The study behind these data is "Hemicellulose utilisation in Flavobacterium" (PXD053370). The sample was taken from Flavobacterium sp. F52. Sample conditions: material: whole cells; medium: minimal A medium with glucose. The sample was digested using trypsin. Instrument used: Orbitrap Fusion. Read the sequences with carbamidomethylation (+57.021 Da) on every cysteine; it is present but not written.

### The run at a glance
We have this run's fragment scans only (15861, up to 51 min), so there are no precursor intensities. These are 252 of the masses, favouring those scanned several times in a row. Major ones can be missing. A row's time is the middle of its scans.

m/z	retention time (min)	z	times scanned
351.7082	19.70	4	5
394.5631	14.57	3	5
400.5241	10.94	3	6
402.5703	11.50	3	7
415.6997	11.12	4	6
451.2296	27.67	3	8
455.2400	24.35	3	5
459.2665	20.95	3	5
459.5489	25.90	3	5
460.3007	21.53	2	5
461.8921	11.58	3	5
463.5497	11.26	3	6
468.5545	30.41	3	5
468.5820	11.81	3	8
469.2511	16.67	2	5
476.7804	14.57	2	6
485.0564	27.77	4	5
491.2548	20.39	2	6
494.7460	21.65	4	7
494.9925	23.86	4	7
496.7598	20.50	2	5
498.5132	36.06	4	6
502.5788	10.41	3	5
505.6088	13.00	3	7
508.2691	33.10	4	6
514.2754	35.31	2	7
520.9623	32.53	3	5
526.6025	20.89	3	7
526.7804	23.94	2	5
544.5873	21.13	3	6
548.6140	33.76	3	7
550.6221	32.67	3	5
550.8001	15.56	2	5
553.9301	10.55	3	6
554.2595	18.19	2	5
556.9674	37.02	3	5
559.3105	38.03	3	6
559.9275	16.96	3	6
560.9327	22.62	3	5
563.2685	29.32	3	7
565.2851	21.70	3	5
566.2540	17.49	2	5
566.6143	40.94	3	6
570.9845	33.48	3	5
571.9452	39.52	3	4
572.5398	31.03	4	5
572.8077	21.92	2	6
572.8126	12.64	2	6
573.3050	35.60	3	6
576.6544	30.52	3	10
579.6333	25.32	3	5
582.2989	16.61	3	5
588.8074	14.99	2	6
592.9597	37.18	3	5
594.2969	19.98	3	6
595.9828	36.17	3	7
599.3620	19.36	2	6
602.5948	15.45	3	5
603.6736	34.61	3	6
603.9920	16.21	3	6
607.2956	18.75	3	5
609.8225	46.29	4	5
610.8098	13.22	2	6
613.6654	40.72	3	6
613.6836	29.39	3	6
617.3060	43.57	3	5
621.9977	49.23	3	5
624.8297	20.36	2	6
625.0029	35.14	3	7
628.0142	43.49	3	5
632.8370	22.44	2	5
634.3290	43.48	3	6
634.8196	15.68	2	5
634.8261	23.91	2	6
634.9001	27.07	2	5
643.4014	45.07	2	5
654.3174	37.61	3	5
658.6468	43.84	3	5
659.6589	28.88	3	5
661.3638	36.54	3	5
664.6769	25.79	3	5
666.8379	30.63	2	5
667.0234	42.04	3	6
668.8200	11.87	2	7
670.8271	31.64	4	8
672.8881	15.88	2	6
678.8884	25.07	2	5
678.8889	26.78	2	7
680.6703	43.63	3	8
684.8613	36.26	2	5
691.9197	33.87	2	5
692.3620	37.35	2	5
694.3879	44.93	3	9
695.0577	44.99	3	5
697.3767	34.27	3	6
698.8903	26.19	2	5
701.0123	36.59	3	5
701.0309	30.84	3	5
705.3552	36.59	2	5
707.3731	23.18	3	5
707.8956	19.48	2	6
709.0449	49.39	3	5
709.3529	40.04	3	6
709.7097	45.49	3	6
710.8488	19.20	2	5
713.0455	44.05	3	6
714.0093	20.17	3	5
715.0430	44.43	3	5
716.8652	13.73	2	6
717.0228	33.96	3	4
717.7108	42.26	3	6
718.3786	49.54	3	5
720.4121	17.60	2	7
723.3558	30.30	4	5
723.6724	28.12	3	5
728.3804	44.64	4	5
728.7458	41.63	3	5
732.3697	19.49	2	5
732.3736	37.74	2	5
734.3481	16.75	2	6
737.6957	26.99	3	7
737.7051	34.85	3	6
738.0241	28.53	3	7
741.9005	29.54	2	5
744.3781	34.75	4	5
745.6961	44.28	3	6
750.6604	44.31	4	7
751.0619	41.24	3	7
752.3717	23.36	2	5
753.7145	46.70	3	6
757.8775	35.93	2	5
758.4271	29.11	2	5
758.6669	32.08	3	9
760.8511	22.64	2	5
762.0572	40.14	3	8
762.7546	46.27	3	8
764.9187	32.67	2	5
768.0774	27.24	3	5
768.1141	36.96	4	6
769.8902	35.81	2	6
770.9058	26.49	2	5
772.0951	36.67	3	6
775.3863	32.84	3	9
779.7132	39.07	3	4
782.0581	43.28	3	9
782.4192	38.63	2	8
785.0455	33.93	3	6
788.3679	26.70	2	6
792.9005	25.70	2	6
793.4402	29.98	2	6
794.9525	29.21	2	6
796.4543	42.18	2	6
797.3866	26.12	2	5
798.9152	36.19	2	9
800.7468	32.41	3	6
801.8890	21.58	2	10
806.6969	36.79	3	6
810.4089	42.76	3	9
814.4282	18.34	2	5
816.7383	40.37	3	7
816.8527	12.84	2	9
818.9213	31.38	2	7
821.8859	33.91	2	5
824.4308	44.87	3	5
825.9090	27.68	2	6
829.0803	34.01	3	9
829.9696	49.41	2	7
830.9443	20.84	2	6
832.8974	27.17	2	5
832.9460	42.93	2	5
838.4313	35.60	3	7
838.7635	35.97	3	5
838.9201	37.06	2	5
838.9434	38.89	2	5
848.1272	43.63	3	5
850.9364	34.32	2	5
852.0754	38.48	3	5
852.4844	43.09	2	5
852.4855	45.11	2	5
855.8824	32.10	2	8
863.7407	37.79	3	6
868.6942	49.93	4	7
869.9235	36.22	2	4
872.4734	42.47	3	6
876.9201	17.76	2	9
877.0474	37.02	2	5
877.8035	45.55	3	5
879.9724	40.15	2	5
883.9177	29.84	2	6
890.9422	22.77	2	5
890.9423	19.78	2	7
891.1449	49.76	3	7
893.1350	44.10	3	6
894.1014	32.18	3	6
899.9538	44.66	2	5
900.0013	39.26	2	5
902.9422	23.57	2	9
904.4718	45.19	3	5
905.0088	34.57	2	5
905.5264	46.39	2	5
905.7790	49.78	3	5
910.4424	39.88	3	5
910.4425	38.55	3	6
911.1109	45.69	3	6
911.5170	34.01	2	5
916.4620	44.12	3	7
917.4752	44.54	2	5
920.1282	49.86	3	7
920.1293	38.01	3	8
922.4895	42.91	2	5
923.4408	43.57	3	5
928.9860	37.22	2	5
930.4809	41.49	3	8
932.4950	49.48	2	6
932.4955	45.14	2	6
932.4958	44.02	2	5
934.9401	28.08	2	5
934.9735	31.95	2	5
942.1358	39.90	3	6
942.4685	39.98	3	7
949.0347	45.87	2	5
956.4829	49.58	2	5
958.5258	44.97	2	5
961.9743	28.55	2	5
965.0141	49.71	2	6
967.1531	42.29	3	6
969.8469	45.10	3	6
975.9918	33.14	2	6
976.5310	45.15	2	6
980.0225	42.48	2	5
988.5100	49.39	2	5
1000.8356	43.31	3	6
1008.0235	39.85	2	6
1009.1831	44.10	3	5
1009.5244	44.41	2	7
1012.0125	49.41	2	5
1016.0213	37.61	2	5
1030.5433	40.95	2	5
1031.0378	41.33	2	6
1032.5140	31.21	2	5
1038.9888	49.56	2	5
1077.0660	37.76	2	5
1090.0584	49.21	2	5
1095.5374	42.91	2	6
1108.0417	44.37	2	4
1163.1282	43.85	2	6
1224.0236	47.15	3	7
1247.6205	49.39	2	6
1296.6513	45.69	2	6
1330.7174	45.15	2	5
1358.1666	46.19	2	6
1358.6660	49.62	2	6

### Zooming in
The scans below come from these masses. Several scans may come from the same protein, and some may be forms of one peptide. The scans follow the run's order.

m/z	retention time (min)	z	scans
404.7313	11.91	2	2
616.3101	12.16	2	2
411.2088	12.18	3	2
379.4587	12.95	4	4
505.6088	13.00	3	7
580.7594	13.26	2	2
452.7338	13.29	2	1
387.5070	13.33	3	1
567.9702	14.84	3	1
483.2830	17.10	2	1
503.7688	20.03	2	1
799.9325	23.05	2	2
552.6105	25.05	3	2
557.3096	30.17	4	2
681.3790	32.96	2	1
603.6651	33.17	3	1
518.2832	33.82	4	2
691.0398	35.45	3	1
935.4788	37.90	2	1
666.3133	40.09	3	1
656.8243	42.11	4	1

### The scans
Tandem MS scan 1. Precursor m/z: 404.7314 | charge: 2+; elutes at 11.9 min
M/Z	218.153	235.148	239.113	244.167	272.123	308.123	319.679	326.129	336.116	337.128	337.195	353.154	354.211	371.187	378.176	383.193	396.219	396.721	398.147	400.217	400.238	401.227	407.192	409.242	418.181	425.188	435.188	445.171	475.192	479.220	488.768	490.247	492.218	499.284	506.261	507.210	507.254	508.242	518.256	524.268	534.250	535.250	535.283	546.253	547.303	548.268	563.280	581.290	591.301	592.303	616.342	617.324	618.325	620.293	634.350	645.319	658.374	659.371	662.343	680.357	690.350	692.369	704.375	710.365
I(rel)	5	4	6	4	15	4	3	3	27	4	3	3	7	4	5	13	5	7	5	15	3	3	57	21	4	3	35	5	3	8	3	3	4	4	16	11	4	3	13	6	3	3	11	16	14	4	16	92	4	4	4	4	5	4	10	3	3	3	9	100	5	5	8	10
Annotated peaks: y6 = 680.357, y5 = 581.290, internal-VGDY = 435.188, internal-GDY = 336.116, y3 = 409.242, b5 = 563.280, b5-NH3 = 546.253, y4-H2O = 506.261, b4 = 400.217, internal-VGD = 272.123, b4-NH3 = 383.193, a5 = 535.283, a6 = 634.350, b6 = 662.343, y4 = 524.268, precursor-NH3(2+) = 396.219, b6-NH3 = 645.319
Interpretation: KVGDYVK (prob. 0.99)
Source protein: Elongation factor Ts (tsf, A0A444VU99, Flavobacterium anhuiense)
Another precursor seems to contribute: HTMHIVNCAK/3 at m/z 404.20, with b2 = 239.113, y3 = 378.176, y4 = 492.218, b4 = 507.210, b5 = 620.293, y6 = 704.375

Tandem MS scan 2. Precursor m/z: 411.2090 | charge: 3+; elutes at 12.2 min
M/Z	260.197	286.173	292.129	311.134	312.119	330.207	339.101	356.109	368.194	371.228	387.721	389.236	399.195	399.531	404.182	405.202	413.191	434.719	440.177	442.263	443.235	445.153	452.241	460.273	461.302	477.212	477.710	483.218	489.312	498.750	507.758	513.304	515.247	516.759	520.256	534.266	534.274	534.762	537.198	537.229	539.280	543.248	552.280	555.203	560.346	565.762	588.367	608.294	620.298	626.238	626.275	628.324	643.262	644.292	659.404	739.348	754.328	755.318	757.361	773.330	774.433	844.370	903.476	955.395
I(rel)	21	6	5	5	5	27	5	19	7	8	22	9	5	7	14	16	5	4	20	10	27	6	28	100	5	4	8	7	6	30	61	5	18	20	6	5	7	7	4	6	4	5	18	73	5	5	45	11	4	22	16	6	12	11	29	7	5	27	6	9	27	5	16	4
Annotated peaks: y4 = 460.273, b5-H2O = 555.203, y9-H2O(2+) = 507.758, y5 = 588.367, y6 = 659.404, y8(2+) = 452.241, b7-NH3 = 755.318, y8-H2O(2+) = 443.235, y7 = 774.433, y6(2+) = 330.207, y7(2+) = 387.721, b6-H2O = 626.238, y2 = 260.197, b4-H2O = 440.177, y9(2+) = 516.759, y10(2+) = 552.280, y8 = 903.476, precursor-H2O(3+) = 405.202, y4-H2O = 442.263, y3 = 389.236, b9-H2O(2+) = 477.710, y3-H2O = 371.228, internal-AEED = 445.153, y5-NH3(2+) = 286.173, b3-H2O = 311.134, b3-NH3 = 312.119, b7-H2O = 754.328, b8-H2O(2+) = 413.191, b10(2+) = 543.248, b9-NH3 = 955.395
Interpretation: QAEEDAKAELK (prob. 0.99)
Source protein: Elongation factor Ts (tsf, A0A444VU99, Flavobacterium anhuiense)

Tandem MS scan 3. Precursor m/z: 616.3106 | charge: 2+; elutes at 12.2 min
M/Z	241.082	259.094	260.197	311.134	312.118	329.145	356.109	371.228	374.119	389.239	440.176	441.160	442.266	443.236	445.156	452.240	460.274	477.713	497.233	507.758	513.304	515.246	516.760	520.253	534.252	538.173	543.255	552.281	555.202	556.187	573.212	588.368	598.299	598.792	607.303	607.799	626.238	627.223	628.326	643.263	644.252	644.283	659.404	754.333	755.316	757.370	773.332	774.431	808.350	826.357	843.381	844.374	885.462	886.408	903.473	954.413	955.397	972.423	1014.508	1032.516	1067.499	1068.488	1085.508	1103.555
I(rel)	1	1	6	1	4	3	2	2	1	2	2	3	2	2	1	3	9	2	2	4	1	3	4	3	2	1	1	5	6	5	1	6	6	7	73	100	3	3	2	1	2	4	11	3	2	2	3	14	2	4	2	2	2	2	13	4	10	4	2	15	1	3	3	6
The same neutral mass as scan 2, in a different charge state and at about the same time. The peaks in common include scan 2's y4, y5, y6, y7, y8, y8(2+), y9(2+) and y10(2+).
Annotated peaks: precursor-NH3(2+) = 607.799, precursor-H2O(2+) = 607.303, y9 = 1032.516, y7 = 774.431, y8 = 903.473, y6 = 659.404, b9-NH3 = 955.397, y4 = 460.274, y5 = 588.368, y2 = 260.197, y10 = 1103.555, b5-H2O = 555.202, b5-NH3 = 556.187, y10(2+) = 552.281, b3-NH3 = 312.118, b9-H2O = 954.413, b8-NH3 = 826.357, y9(2+) = 516.760, b9 = 972.423, y9-H2O(2+) = 507.758, b6-NH3 = 627.223, b3 = 329.145, y8(2+) = 452.240, b6-H2O = 626.238, b10-NH3 = 1068.488, b10 = 1085.508, b7-H2O = 754.333, b4-NH3 = 441.160, y3 = 389.239, b9-H2O(2+) = 477.713, y9-H2O = 1014.508, internal-EED-H2O = 356.109, y4-H2O = 442.266, y8-H2O = 885.462, b4-H2O = 440.176, y8-H2O(2+) = 443.236, b10-H2O(2+) = 534.252, y3-H2O = 371.228, b6 = 644.252, b8 = 843.381, b7-NH3 = 755.316, b3-H2O = 311.134, b5 = 573.212, internal-EED = 374.119, b10(2+) = 543.255, internal-AEED = 445.156, b10-H2O = 1067.499
Interpretation: QAEEDAKAELK (prob. 0.99)
Source protein: Elongation factor Ts (tsf, A0A444VU99, Flavobacterium anhuiense)

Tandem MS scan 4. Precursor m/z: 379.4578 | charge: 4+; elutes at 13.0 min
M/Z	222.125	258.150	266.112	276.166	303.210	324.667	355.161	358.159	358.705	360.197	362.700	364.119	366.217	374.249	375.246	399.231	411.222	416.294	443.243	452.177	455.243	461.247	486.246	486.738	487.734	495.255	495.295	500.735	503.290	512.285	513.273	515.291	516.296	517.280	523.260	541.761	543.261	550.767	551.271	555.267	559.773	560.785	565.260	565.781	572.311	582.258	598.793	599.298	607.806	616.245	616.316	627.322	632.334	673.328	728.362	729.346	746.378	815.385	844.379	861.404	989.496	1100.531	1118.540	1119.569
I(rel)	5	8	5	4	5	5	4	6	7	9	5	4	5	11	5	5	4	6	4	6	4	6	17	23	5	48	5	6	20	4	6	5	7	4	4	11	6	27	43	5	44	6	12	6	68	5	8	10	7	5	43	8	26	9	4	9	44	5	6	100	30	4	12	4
Annotated peaks: y7 = 861.404, y8(2+) = 495.255, y6 = 746.378, y9(2+) = 559.773, y10(2+) = 616.316, y8 = 989.496, y9-H2O(2+) = 550.767, y5 = 632.334, y8-NH3(2+) = 486.738, y4 = 503.290, y8-H2O(2+) = 486.246, y9 = 1118.540, y3 = 374.249, y6-NH3 = 729.346, y10-NH3(2+) = 607.806, y7-NH3 = 844.379, y2 = 303.210, y9-H2O = 1100.531, y6-H2O = 728.362
Interpretation: IAVIEKDNEEAKR (prob. 0.99)
Source protein: Elongation factor Ts (tsf, A0A444VU99, Flavobacterium anhuiense)

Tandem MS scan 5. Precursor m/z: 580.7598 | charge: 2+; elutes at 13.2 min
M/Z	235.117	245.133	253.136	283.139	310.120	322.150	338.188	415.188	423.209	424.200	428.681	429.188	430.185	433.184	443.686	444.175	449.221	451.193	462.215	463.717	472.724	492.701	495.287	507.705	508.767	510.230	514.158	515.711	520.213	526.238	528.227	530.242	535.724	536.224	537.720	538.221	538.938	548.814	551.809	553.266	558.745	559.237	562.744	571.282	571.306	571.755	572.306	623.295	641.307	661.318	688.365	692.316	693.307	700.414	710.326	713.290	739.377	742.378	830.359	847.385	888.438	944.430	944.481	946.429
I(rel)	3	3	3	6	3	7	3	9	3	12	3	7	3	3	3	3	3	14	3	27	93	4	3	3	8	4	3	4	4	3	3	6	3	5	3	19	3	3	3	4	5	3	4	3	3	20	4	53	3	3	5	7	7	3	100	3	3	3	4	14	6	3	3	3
Annotated peaks: y6 = 710.326, y8(2+) = 472.724, y5 = 623.295, y8-H2O(2+) = 463.717, precursor-H2O(2+) = 571.755, b5 = 538.221, b4 = 451.193, y7 = 847.385, y7(2+) = 424.200, y7-H2O(2+) = 415.188, internal-PHS = 322.150, y6-H2O = 692.316, y6-NH3 = 693.307, y9(2+) = 530.242, a5 = 510.230, y7-NH3 = 830.359, b5-H2O = 520.213, b4-H2O = 433.184, y2 = 338.188, y8 = 944.430, internal-PH = 235.117, y4 = 526.238
Interpretation: TDPHSPGMYR (prob. 0.99)
Source protein: M13 family metallopeptidase PepO (pepO, H9TN84, Flavobacterium columnare)

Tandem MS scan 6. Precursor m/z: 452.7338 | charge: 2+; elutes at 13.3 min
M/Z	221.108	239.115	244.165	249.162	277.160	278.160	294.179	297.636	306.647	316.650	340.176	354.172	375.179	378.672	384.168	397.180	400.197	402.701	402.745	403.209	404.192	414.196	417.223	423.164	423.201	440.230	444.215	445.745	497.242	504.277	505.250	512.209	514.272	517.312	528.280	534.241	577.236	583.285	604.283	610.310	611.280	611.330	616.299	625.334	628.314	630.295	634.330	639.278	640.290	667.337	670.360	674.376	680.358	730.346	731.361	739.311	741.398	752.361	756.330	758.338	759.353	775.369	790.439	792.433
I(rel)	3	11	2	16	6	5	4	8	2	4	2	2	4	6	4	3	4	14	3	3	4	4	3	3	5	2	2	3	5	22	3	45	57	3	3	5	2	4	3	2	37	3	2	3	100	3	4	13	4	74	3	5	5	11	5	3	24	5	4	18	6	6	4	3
Annotated peaks: y5 = 628.314, y4 = 514.272, y5-NH3 = 611.280, y6 = 741.398, a2 = 249.162, b6 = 730.346, b2 = 277.160, y4-NH3 = 497.242, y3-NH3 = 400.197, y3 = 417.223, precursor-NH3(2+) = 444.215
Interpretation: YLNPNQR (prob. 0.98)
Source protein: Peptidase M16 domain-containing protein (NU08_1139, A0A444W3K6, Flavobacterium anhuiense)

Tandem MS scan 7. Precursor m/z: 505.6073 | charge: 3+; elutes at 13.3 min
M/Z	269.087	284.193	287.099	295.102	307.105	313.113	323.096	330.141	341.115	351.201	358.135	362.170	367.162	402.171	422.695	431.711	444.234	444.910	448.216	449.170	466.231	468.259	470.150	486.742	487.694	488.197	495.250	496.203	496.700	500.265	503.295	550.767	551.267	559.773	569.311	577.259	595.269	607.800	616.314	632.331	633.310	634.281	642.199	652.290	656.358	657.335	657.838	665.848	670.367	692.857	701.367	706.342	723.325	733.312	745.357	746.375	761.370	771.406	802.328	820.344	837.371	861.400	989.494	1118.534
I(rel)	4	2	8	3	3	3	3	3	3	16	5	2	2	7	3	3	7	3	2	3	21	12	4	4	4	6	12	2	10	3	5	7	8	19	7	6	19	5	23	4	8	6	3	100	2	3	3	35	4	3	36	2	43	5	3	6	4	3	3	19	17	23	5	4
The same neutral mass as scan 4, at another charge and at about the same time. Recurring here: that scan's y5, y6, y7, y8, y8(2+), y9, y9(2+) and y10(2+).
Annotated peaks: y12(2+) = 701.367, y11(2+) = 665.848, y10(2+) = 616.314, y7 = 861.400, y9(2+) = 559.773, y8(2+) = 495.250, y9-H2O(2+) M+1 = 551.267, y11(3+) = 444.234, y9-H2O(2+) = 550.767, y6 = 746.375, y4 = 503.295, y10-NH3(2+) = 607.800, y8 = 989.494, y8-NH3(2+) = 486.742, y5 = 632.331, y9 = 1118.534, y11-NH3(2+) M+1 = 657.838, y11-NH3(2+) = 657.335, y7-NH3(2+) = 422.695, y12-NH3(2+) = 692.857, b3 = 284.193
Interpretation: IAVIEKDNEEAKR (prob. 0.99)
Source protein: Elongation factor Ts (tsf, A0A444VU99, Flavobacterium anhuiense)

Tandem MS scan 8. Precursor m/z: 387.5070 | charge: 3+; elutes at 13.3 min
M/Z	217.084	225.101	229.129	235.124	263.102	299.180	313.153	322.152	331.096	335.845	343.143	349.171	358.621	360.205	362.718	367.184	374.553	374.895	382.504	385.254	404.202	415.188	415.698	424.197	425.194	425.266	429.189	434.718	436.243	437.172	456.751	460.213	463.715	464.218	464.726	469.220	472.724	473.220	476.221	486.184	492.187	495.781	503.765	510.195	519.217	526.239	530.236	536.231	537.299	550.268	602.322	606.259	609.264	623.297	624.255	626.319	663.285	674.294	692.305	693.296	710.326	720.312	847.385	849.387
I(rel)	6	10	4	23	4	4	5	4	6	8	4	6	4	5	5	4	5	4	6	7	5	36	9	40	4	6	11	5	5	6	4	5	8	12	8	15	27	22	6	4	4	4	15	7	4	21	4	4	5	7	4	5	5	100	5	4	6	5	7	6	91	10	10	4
The same neutral mass as scan 5, in a different charge state and at about the same time. Shared peaks include that scan's y4, y5, y6, y7, y7(2+), y8(2+) and y9(2+).
Annotated peaks: y5 = 623.297, y6 = 710.326, y7(2+) = 424.197, y7-H2O(2+) = 415.188, y8(2+) = 472.724, y4 = 526.239, y3 = 469.220, y7 = 847.385, y8-H2O(2+) = 463.715, b7 = 692.305, y6-NH3 = 693.296, b2 = 217.084, internal-PHSPG = 476.221, b7-H2O = 674.294, y9(2+) = 530.236, internal-PHS = 322.152
Interpretation: TDPHSPGMYR (prob. 0.99)
Source protein: M13 family metallopeptidase PepO (pepO, H9TN84, Flavobacterium columnare)

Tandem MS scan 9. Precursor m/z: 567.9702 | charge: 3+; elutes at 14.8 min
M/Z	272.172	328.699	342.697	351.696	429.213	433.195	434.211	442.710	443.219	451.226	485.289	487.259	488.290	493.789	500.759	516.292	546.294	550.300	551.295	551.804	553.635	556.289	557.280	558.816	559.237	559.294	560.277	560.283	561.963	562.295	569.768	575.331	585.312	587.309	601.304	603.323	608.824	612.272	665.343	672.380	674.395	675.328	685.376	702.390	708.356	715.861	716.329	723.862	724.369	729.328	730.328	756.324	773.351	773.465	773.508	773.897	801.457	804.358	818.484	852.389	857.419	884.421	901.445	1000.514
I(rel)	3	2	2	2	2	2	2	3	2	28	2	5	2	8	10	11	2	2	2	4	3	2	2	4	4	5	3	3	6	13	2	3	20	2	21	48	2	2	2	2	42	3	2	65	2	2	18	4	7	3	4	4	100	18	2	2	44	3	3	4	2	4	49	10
Annotated peaks: y7 = 773.351, b6 = 702.390, y8 = 901.445, b5 = 603.323, b7 = 801.457, a6 = 674.395, y8(2+) = 451.226, y5 = 601.304, b5-H2O = 585.312, a7 = 773.465, y6 = 716.329, precursor-NH3(3+) = 562.295, b4 = 516.292, y9(2+) = 500.759, y9 = 1000.514, b9(2+) = 493.789, y13(2+) M+1 = 724.369, precursor-H2O(3+) = 561.963, y4 = 487.259, y7-NH3 = 756.324, y8-NH3 = 884.421, y13(2+) = 723.862, y2 = 272.172, a5 = 575.331, y8-NH3(2+) = 442.710, b13(2+) = 715.861, b6-H2O(2+) = 342.697, y10(2+) = 550.300, internal-PYSVV = 546.294, b6(2+) = 351.696, b12(2+) = 665.343
Interpretation: RVPYSVVKGDNNTPR (prob. 0.99)

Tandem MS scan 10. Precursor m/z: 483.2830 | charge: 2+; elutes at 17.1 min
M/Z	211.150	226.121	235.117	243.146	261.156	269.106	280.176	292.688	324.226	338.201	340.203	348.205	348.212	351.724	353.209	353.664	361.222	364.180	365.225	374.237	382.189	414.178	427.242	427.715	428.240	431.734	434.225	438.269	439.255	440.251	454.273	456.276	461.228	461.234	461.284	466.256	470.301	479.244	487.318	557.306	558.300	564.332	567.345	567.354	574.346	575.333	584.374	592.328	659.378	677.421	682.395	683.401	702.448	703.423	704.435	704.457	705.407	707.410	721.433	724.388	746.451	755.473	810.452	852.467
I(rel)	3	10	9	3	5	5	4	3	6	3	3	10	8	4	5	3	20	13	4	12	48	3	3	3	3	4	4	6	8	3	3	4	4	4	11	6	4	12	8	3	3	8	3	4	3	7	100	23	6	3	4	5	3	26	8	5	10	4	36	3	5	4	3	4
Annotated peaks: y5 = 584.374, b3 = 382.189, y6 = 721.433, b5 = 592.328, y6(2+) = 361.222, b3-H2O = 364.180, y3 = 374.237, b4 = 479.244, internal-HPII = 461.284, b6 = 705.407, internal-HP = 235.117, y4 = 487.318, a5 = 564.332, internal-PIIN = 438.269, internal-PII = 324.226, b6(2+) = 353.209, y2 = 261.156, internal-MH = 269.106, b4-H2O = 461.234, y7 = 852.467, y4-NH3 = 470.301, y5-NH3 = 567.354, y2-H2O = 243.146, y5(2+) = 292.688
Interpretation: LMHPIINK (prob. 0.99)
Source protein: Peptidase M16 domain-containing protein (NU08_1139, A0A444W3K6, Flavobacterium anhuiense)

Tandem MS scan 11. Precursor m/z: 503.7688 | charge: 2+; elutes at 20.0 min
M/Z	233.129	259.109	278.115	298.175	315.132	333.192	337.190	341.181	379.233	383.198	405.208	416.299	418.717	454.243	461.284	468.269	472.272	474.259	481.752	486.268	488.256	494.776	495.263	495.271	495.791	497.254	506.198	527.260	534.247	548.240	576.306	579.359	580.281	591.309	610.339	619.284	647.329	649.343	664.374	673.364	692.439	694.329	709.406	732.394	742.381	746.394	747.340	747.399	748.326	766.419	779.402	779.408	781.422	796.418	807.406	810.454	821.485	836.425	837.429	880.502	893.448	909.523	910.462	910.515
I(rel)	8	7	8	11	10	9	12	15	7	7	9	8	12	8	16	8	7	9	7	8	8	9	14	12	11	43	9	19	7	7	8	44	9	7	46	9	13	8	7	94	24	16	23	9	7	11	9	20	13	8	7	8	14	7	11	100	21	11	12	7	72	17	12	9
Annotated peaks: y5 = 673.364, y7 = 893.448, internal-PDKW = 527.260, y3 = 461.284, internal-PDK = 341.181, y5(2+) = 337.190, y6(2+) = 418.717, y6 = 836.425, y2 = 333.192, y4 = 576.306
Interpretation: IGYPDKWK (prob. 0.99)
Source protein: M13 family metallopeptidase PepO (pepO, H9TN84, Flavobacterium columnare)

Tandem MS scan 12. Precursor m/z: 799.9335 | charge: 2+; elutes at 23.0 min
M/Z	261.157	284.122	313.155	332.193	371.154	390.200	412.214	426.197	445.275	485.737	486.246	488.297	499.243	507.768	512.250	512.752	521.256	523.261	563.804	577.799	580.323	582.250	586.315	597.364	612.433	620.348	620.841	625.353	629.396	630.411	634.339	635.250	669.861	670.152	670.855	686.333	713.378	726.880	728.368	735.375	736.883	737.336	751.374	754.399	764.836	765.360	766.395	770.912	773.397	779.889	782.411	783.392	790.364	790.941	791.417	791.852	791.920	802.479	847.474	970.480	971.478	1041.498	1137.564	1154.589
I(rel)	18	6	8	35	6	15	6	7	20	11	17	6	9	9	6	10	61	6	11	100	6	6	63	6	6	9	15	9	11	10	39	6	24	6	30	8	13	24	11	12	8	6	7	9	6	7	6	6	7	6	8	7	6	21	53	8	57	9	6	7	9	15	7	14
Annotated peaks: b10(2+) = 577.799, b9(2+) = 521.256, precursor-NH3(2+) M+1 = 791.920, precursor-NH3(2+) = 791.417, b11(2+) = 634.339, y3 = 332.193, b12(2+) = 669.861, b13(2+) = 726.880, y4 = 445.275, y2 = 261.157, b9 = 1041.498, b10 = 1154.589, y13-NH3(2+) = 713.378, y6 = 629.396, b8(2+) = 485.737, b9-NH3(2+) = 512.752, b6 = 754.399, b5 = 625.353, b8 = 970.480, b10-NH3 = 1137.564, b9-H2O(2+) = 512.250, b4 = 488.297
Interpretation: RAIFHETDALIANK (prob. 0.99)
Source protein: Triosephosphate isomerase (tpiA, A0ABY0LFS2, Flavobacterium anhuiense)

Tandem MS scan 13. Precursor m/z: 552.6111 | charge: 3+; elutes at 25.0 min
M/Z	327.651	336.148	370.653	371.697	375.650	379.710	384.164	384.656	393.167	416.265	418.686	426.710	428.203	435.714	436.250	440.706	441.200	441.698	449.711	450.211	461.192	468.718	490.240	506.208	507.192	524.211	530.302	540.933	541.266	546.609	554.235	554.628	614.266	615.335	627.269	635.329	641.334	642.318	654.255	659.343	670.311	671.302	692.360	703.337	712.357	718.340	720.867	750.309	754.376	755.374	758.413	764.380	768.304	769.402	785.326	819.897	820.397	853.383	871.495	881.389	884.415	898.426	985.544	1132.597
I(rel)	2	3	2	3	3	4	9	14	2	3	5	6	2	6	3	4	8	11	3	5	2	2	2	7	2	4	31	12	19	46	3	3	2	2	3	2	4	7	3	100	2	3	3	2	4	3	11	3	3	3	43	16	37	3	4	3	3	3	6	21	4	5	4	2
Annotated peaks: y5 = 659.343, precursor-H2O(3+) = 546.609, y6 = 758.413, b7-NH3 = 768.304, y4 = 530.302, b8-NH3 = 881.389, y13(2+) = 764.380, b7-NH3(2+) = 384.656, y12(2+) = 720.867, b7-H2O(2+) = 384.164, b8-NH3(2+) = 441.200, y5-NH3 = 642.318, b5-H2O = 506.208, y7 = 871.495, b8 = 898.426, y6(2+) = 379.710, y12-NH3(2+) = 712.357, y5-H2O = 641.334, b7 = 785.326, y8 = 985.544, b8-H2O(2+) = 440.706, b8(2+) = 449.711, y7(2+) = 436.250, b6 = 671.302, b6-NH3 = 654.255, b6(2+) = 336.148, y13-H2O(2+) = 755.374, y3 = 416.265, y11(2+) = 692.360, b9-H2O(2+) = 490.240, b7(2+) = 393.167, b5-NH3 = 507.192, y10(2+) = 635.329, y9 = 1132.597
Interpretation: QSGNHFNIVENQLR (prob. 0.99)
Source protein: Triosephosphate isomerase (tpiA, A0ABY0LFS2, Flavobacterium anhuiense)

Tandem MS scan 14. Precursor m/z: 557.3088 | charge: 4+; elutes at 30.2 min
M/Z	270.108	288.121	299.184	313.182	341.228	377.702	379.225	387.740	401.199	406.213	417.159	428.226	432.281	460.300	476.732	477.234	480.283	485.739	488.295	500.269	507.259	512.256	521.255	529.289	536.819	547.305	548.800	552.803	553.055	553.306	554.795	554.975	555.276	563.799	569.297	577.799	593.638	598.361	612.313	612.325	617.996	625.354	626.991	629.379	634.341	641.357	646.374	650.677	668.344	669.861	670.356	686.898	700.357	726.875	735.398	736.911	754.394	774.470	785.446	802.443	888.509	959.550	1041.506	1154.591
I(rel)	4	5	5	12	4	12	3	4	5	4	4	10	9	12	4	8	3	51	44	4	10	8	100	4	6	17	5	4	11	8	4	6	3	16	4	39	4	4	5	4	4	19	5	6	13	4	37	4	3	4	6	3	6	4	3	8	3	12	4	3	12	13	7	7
Relative to scan 12, the neutral mass is about 627.35 Da heavier. Shared peaks include scan 12's b8(2+), b9, b9(2+), b10, b10(2+), b11(2+), b12(2+) and b13(2+). Moved by the same mass: scan 12's y2 to 888.509 (y8 here), y3 to 959.550 (y9 here).
Annotated peaks: b9(2+) = 521.255, b8(2+) = 485.739, b4 = 488.295, b10(2+) = 577.799, y6 = 646.374, b5 = 625.354, y5 = 547.305, b11(2+) = 634.341, y9 = 959.550, y7 = 774.470, a4 = 460.300, y8 = 888.509, b6(2+) = 377.702, b5(2+) = 313.182, precursor-NH3(4+) = 553.055, b7(2+) = 428.226, y4 = 432.281, b9-H2O(2+) = 512.256, precursor-NH3(4+) M+1 = 553.306, y14(2+) = 736.911, b10 = 1154.591, b9 = 1041.506, y10(2+) = 536.819, internal-TDAL = 401.199, precursor-H2O(4+) = 552.803, y7(2+) = 387.740, b3 = 341.228, b13(2+) = 726.875, b12(2+) = 669.861, internal-ETDA = 417.159, b8-H2O(2+) = 476.732, b6 = 754.394, y7-NH3(2+) = 379.225, y9(2+) = 480.283
Interpretation: RAIFHETDALIANKVDTALK (prob. 0.99)
Source protein: Triosephosphate isomerase (tpiA, A0ABY0LFS2, Flavobacterium anhuiense)

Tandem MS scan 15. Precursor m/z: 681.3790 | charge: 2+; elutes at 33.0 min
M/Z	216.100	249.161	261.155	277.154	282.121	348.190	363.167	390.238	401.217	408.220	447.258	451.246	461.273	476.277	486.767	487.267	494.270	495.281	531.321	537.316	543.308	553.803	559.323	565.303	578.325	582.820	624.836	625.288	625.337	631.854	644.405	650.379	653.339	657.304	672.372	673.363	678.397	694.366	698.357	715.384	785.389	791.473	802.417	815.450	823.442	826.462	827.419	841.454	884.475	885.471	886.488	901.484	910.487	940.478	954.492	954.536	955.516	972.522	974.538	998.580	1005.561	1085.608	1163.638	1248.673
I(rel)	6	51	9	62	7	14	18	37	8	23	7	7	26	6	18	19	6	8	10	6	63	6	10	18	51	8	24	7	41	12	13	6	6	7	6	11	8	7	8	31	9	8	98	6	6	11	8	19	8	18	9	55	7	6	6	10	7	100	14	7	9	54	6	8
Annotated peaks: y9 = 972.522, y7 = 802.417, y10(2+) = 543.308, b2 = 277.154, y8 = 901.484, y10 = 1085.608, a2 = 249.161, y5 = 578.325, b3 = 390.238, y6 = 715.384, b4 = 461.273, y11(2+) = 624.836, y3 = 408.220, y9(2+) M+1 = 487.267, b8 = 841.454, y9(2+) = 486.767, internal-YLA = 348.190, b9 = 954.536, y2 = 261.155, y7-NH3 = 785.389, y11 = 1248.673, y6-NH3 = 698.357, y8(2+) = 451.246, internal-YLAV = 447.258, precursor-H2O(2+) = 672.372, b8-H2O = 823.442
Interpretation: LYLAVSHGIFNK (prob. 0.99)
Source protein: Ribose-phosphate pyrophosphokinase (NU08_1741, A0A444W0T2, Flavobacterium anhuiense)

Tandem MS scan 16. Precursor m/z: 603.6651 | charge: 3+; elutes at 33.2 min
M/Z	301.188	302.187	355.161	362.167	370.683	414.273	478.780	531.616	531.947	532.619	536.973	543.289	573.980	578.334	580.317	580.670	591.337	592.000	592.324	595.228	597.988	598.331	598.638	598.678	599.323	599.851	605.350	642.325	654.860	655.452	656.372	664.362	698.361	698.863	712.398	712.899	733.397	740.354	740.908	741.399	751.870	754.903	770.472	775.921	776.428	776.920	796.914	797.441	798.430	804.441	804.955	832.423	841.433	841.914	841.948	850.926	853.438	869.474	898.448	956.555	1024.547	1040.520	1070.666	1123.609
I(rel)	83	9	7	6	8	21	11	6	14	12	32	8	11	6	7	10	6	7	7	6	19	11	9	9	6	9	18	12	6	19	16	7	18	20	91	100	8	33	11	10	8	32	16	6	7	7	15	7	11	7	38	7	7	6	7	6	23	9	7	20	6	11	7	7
Annotated peaks: y12(2+) M+1 = 712.899, y12(2+) = 712.398, y3 = 301.188, y14(2+) = 804.955, b7 = 740.354, y14(3+) = 536.973, b13(2+) = 754.903, b8 = 853.438, y4 = 414.273, y8 = 956.555, b12(2+) M+1 = 698.863, precursor-NH3(3+) = 597.988, y6 = 655.452, b12(2+) = 698.361, y7 = 770.472, y8(2+) = 478.780, y15(2+) = 869.474, internal-IWDK = 543.289, b7(2+) = 370.683, internal-PEQ = 355.161, b7-NH3(2+) = 362.167, y11-H2O(2+) = 654.860
Interpretation: AEGKPEQIWDKIIPGK (prob. 0.50); alternatively AEGKPEQIWDKILPGK (prob. 0.50)
These differ only by I and L, which have the same mass.
Source protein: Elongation factor Ts (tsf, A0A444VU99, Flavobacterium anhuiense)

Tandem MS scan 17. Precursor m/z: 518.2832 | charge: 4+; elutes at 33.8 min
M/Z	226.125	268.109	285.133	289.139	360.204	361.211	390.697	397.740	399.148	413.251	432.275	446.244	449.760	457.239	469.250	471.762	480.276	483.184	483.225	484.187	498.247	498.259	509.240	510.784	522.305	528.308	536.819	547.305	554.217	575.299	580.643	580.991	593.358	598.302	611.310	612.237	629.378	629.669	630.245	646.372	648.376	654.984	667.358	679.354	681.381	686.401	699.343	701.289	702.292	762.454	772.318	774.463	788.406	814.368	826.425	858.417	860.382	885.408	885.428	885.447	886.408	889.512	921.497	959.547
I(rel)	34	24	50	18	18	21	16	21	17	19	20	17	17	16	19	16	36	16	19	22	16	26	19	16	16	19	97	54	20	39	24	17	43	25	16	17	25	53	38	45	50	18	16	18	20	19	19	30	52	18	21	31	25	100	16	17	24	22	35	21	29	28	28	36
Compared with scan 14, this peptide measures about 156.10 Da lighter. Shared peaks include scan 14's y4, y5, y6, y7, y9, y9(2+) and y10(2+). Shifted by that mass: that scan's b5 to 469.250 (b4 here), b6 to 598.302 (b5 here), b9 to 885.408 (b8 here).
Annotated peaks: b7 = 814.368, y10(2+) = 536.819, y5 = 547.305, y6 = 646.372, y11(2+) = 593.358, y9(2+) = 480.276, y9 = 959.547, b4-H2O(2+) = 226.125, y7 = 774.463, b5 = 598.302, b16(3+) = 580.643, b8 = 885.408, y4 = 432.275, internal-ANKV = 413.251, b4 = 469.250, y10-NH3(2+) = 528.308, y13(2+) = 686.401, b6 = 699.343, internal-NKVD = 457.239, y9-NH3(2+) = 471.762, internal-HETD = 483.184
Interpretation: AIFHETDALIANKVDTALK (prob. 0.99)
Source protein: Triosephosphate isomerase (tpiA, A0ABY0LFS2, Flavobacterium anhuiense)

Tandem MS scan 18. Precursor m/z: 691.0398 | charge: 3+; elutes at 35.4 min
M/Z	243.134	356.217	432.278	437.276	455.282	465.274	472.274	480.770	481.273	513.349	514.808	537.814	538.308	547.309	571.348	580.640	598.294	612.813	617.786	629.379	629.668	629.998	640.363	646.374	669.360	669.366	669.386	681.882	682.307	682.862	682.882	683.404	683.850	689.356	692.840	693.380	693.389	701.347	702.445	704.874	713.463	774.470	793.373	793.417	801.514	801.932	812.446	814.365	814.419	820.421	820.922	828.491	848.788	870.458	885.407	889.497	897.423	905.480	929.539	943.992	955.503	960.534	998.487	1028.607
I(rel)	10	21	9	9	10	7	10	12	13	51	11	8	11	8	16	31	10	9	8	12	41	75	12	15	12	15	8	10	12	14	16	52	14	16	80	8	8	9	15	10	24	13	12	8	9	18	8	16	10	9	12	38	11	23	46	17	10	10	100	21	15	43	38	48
Relative to scan 17, the neutral mass is about 0.99 Da heavier. Shared peaks include scan 17's b5, b7, b8, y4, y5, y6 and y7. Moved by the same mass, divided by the ion's charge: scan 17's y9 to 960.534, y9(2+) to 480.770.
Annotated peaks: y17(3+) M+1 = 629.998, b8 = 885.407, y9 = 960.534, y17(3+) = 629.668, b9 = 998.487, y16(3+) = 580.640, y16(2+) = 870.458, y17(2+) = 943.992, y15(2+) = 801.932, y8 = 889.497, b7 = 814.365, y6 = 646.374, y7 = 774.470, y9(2+) M+1 = 481.273, y9(2+) = 480.770, b15(2+) M+1 = 820.922, y12(2+) = 629.379, b5 = 598.294, y4 = 432.278, b15(2+) = 820.421, y15-NH3(2+) = 793.417, y5 = 547.309
Interpretation: AIFHETDALIAN[+0.9840]KVDTALK (prob. 0.99)
Source protein: Triosephosphate isomerase (tpiA, A0ABY0LFS2, Flavobacterium anhuiense)

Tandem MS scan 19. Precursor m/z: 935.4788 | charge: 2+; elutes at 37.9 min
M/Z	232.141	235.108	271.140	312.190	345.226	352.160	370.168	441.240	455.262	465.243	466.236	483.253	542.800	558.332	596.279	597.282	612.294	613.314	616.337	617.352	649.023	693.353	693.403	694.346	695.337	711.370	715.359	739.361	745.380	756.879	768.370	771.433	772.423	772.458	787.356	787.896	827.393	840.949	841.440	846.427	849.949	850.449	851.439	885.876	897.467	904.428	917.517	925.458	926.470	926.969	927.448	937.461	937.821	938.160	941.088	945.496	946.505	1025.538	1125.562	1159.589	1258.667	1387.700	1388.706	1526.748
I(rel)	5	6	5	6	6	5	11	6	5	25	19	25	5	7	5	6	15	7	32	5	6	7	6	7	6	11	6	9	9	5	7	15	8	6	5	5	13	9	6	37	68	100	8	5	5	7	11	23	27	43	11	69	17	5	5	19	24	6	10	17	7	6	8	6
Annotated peaks: no ion series assigned
Interpretation: unidentified

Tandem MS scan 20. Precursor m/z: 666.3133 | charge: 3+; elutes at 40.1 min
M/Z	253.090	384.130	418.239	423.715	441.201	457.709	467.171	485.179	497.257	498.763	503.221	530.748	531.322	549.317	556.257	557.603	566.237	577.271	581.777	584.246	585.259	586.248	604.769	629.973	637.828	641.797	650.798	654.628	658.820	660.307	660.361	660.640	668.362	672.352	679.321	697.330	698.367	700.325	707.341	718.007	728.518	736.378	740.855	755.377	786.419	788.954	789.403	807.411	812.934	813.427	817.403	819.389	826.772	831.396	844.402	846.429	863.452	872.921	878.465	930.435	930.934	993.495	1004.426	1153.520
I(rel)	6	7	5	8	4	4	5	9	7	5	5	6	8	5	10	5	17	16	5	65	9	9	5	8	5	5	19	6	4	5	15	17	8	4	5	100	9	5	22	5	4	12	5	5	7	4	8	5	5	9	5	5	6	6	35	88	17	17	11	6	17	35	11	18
Annotated peaks: b6 = 697.330, y7 = 846.429, b5 = 584.246, b7 = 844.402, y8 = 993.495, y11(2+) = 707.341, y10(2+) = 650.798, y9 = 1153.520, precursor-NH3(3+) = 660.640, b5-H2O = 566.237, y14(2+) = 872.921, y9(2+) = 577.271, y5 = 660.361, b8 = 1004.426, b4 = 485.179, y7(2+) = 423.715, y4 = 531.322, y6 = 789.403, y8(2+) = 497.257, b3 = 384.130, b2 = 253.090, y15(2+) = 930.435, b10(2+) = 604.769, y13(2+) = 807.411, y3 = 418.239, b6-H2O = 679.321, precursor-H2O(3+) = 660.307, y10-H2O(2+) = 641.797, b4-H2O = 467.171
Interpretation: HDMTVIFCFGEELKDR (prob. 0.99)
Source protein: Triosephosphate isomerase (tpiA, A0ABY0LFS2, Flavobacterium anhuiense)

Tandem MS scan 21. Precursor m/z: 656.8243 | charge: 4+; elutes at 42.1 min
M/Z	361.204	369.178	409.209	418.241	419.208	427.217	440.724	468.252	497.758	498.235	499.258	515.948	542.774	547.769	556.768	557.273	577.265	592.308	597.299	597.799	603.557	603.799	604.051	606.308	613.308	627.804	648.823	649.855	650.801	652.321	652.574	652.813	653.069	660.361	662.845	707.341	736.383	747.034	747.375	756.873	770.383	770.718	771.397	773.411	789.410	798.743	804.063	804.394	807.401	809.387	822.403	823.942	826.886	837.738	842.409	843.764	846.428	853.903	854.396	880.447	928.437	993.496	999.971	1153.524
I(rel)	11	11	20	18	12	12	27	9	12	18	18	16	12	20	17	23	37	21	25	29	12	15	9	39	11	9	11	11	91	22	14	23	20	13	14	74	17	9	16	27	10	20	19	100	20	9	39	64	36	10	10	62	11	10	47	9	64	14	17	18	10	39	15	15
Relative to scan 20, this peptide measures about 627.35 Da heavier. Shared peaks include that scan's y6, y7, y8, y9, y9(2+), y10(2+), y11(2+) and y13(2+). Shifted by that mass: that scan's b2 to 880.447 (b8 here).
Annotated peaks: y10(2+) = 650.801, y11(2+) = 707.341, y7 = 846.428, y20(3+) M+1 = 804.394, y21(3+) = 842.409, y20(3+) = 804.063, y8 = 993.496, b11(2+) = 606.308, y9(2+) = 577.265, y13(2+) = 807.401, b11-NH3(2+) = 597.799, b8(2+) = 440.724, y12(2+) = 756.873, b11-H2O(2+) = 597.299, b10(2+) M+1 = 557.273, precursor-H2O(4+) = 652.321, b10-H2O(2+) = 547.769, y6 = 789.410, y19(3+) M+1 = 770.718, y6-H2O = 771.397, b8 = 880.447, y3 = 418.241, b10(2+) = 556.768, b13(2+) = 736.383, y9 = 1153.524, b12(2+) = 662.845, precursor-NH3(4+) = 652.574, y5 = 660.361, b4-H2O = 369.178, y19(3+) = 770.383
Interpretation: VDTALKHDMTVIFCFGEELKDR (prob. 0.99)
Source protein: Triosephosphate isomerase (tpiA, A0ABY0LFS2, Flavobacterium anhuiense)

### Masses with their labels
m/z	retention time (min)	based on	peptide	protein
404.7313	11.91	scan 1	KVGDYVK	tsf
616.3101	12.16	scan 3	QAEEDAKAELK	tsf
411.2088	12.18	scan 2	QAEEDAKAELK	tsf
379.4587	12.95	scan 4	IAVIEKDNEEAKR	tsf
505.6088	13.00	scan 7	IAVIEKDNEEAKR	tsf
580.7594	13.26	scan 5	TDPHSPGMYR	pepO
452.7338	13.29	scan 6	YLNPNQR	Peptidase M16 domain-containing protein (A0A444W3K6)
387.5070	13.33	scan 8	TDPHSPGMYR	pepO
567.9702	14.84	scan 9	RVPYSVVKGDNNTPR	-
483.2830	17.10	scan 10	LMHPIINK	Peptidase M16 domain-containing protein (A0A444W3K6)
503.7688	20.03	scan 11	IGYPDKWK	pepO
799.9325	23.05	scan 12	RAIFHETDALIANK	tpiA
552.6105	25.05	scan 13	QSGNHFNIVENQLR	tpiA
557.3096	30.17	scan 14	RAIFHETDALIANKVDTALK	tpiA
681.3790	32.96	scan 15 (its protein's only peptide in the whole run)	LYLAVSHGIFNK	Ribose-phosphate pyrophosphokinase (A0A444W0T2) (rests on one peptide)
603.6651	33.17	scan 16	AEGKPEQIWDKIIPGK (I or L uncertain)	tsf
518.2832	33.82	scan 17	AIFHETDALIANKVDTALK	tpiA
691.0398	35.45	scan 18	AIFHETDALIAN[+0.9840]KVDTALK	tpiA
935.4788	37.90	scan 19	unknown	-
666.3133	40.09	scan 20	HDMTVIFCFGEELKDR	tpiA
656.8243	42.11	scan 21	VDTALKHDMTVIFCFGEELKDR	tpiA

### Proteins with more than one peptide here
- Scans 1, 2, 3, 4, 7 and 16: 4 peptides of Elongation factor Ts (tsf, A0A444VU99, Flavobacterium anhuiense). These scans cover residues 226-238, 262-288 and 317-323 of its 338 residues.
- Scans 5, 8 and 11: 2 peptides of M13 family metallopeptidase PepO (pepO, H9TN84, Flavobacterium columnare). These scans cover residues 414-421 and 635-644 of its 678 residues.
- Scans 6 and 10: 2 peptides of Peptidase M16 domain-containing protein (NU08_1139, A0A444W3K6, Flavobacterium anhuiense). These scans cover residues 129-136 and 421-427 of its 440 residues.
- Scans 12, 13, 14, 17, 18, 20 and 21: 6 peptides of Triosephosphate isomerase (tpiA, A0ABY0LFS2, Flavobacterium anhuiense). These scans cover residues 99-148 of its 250 residues.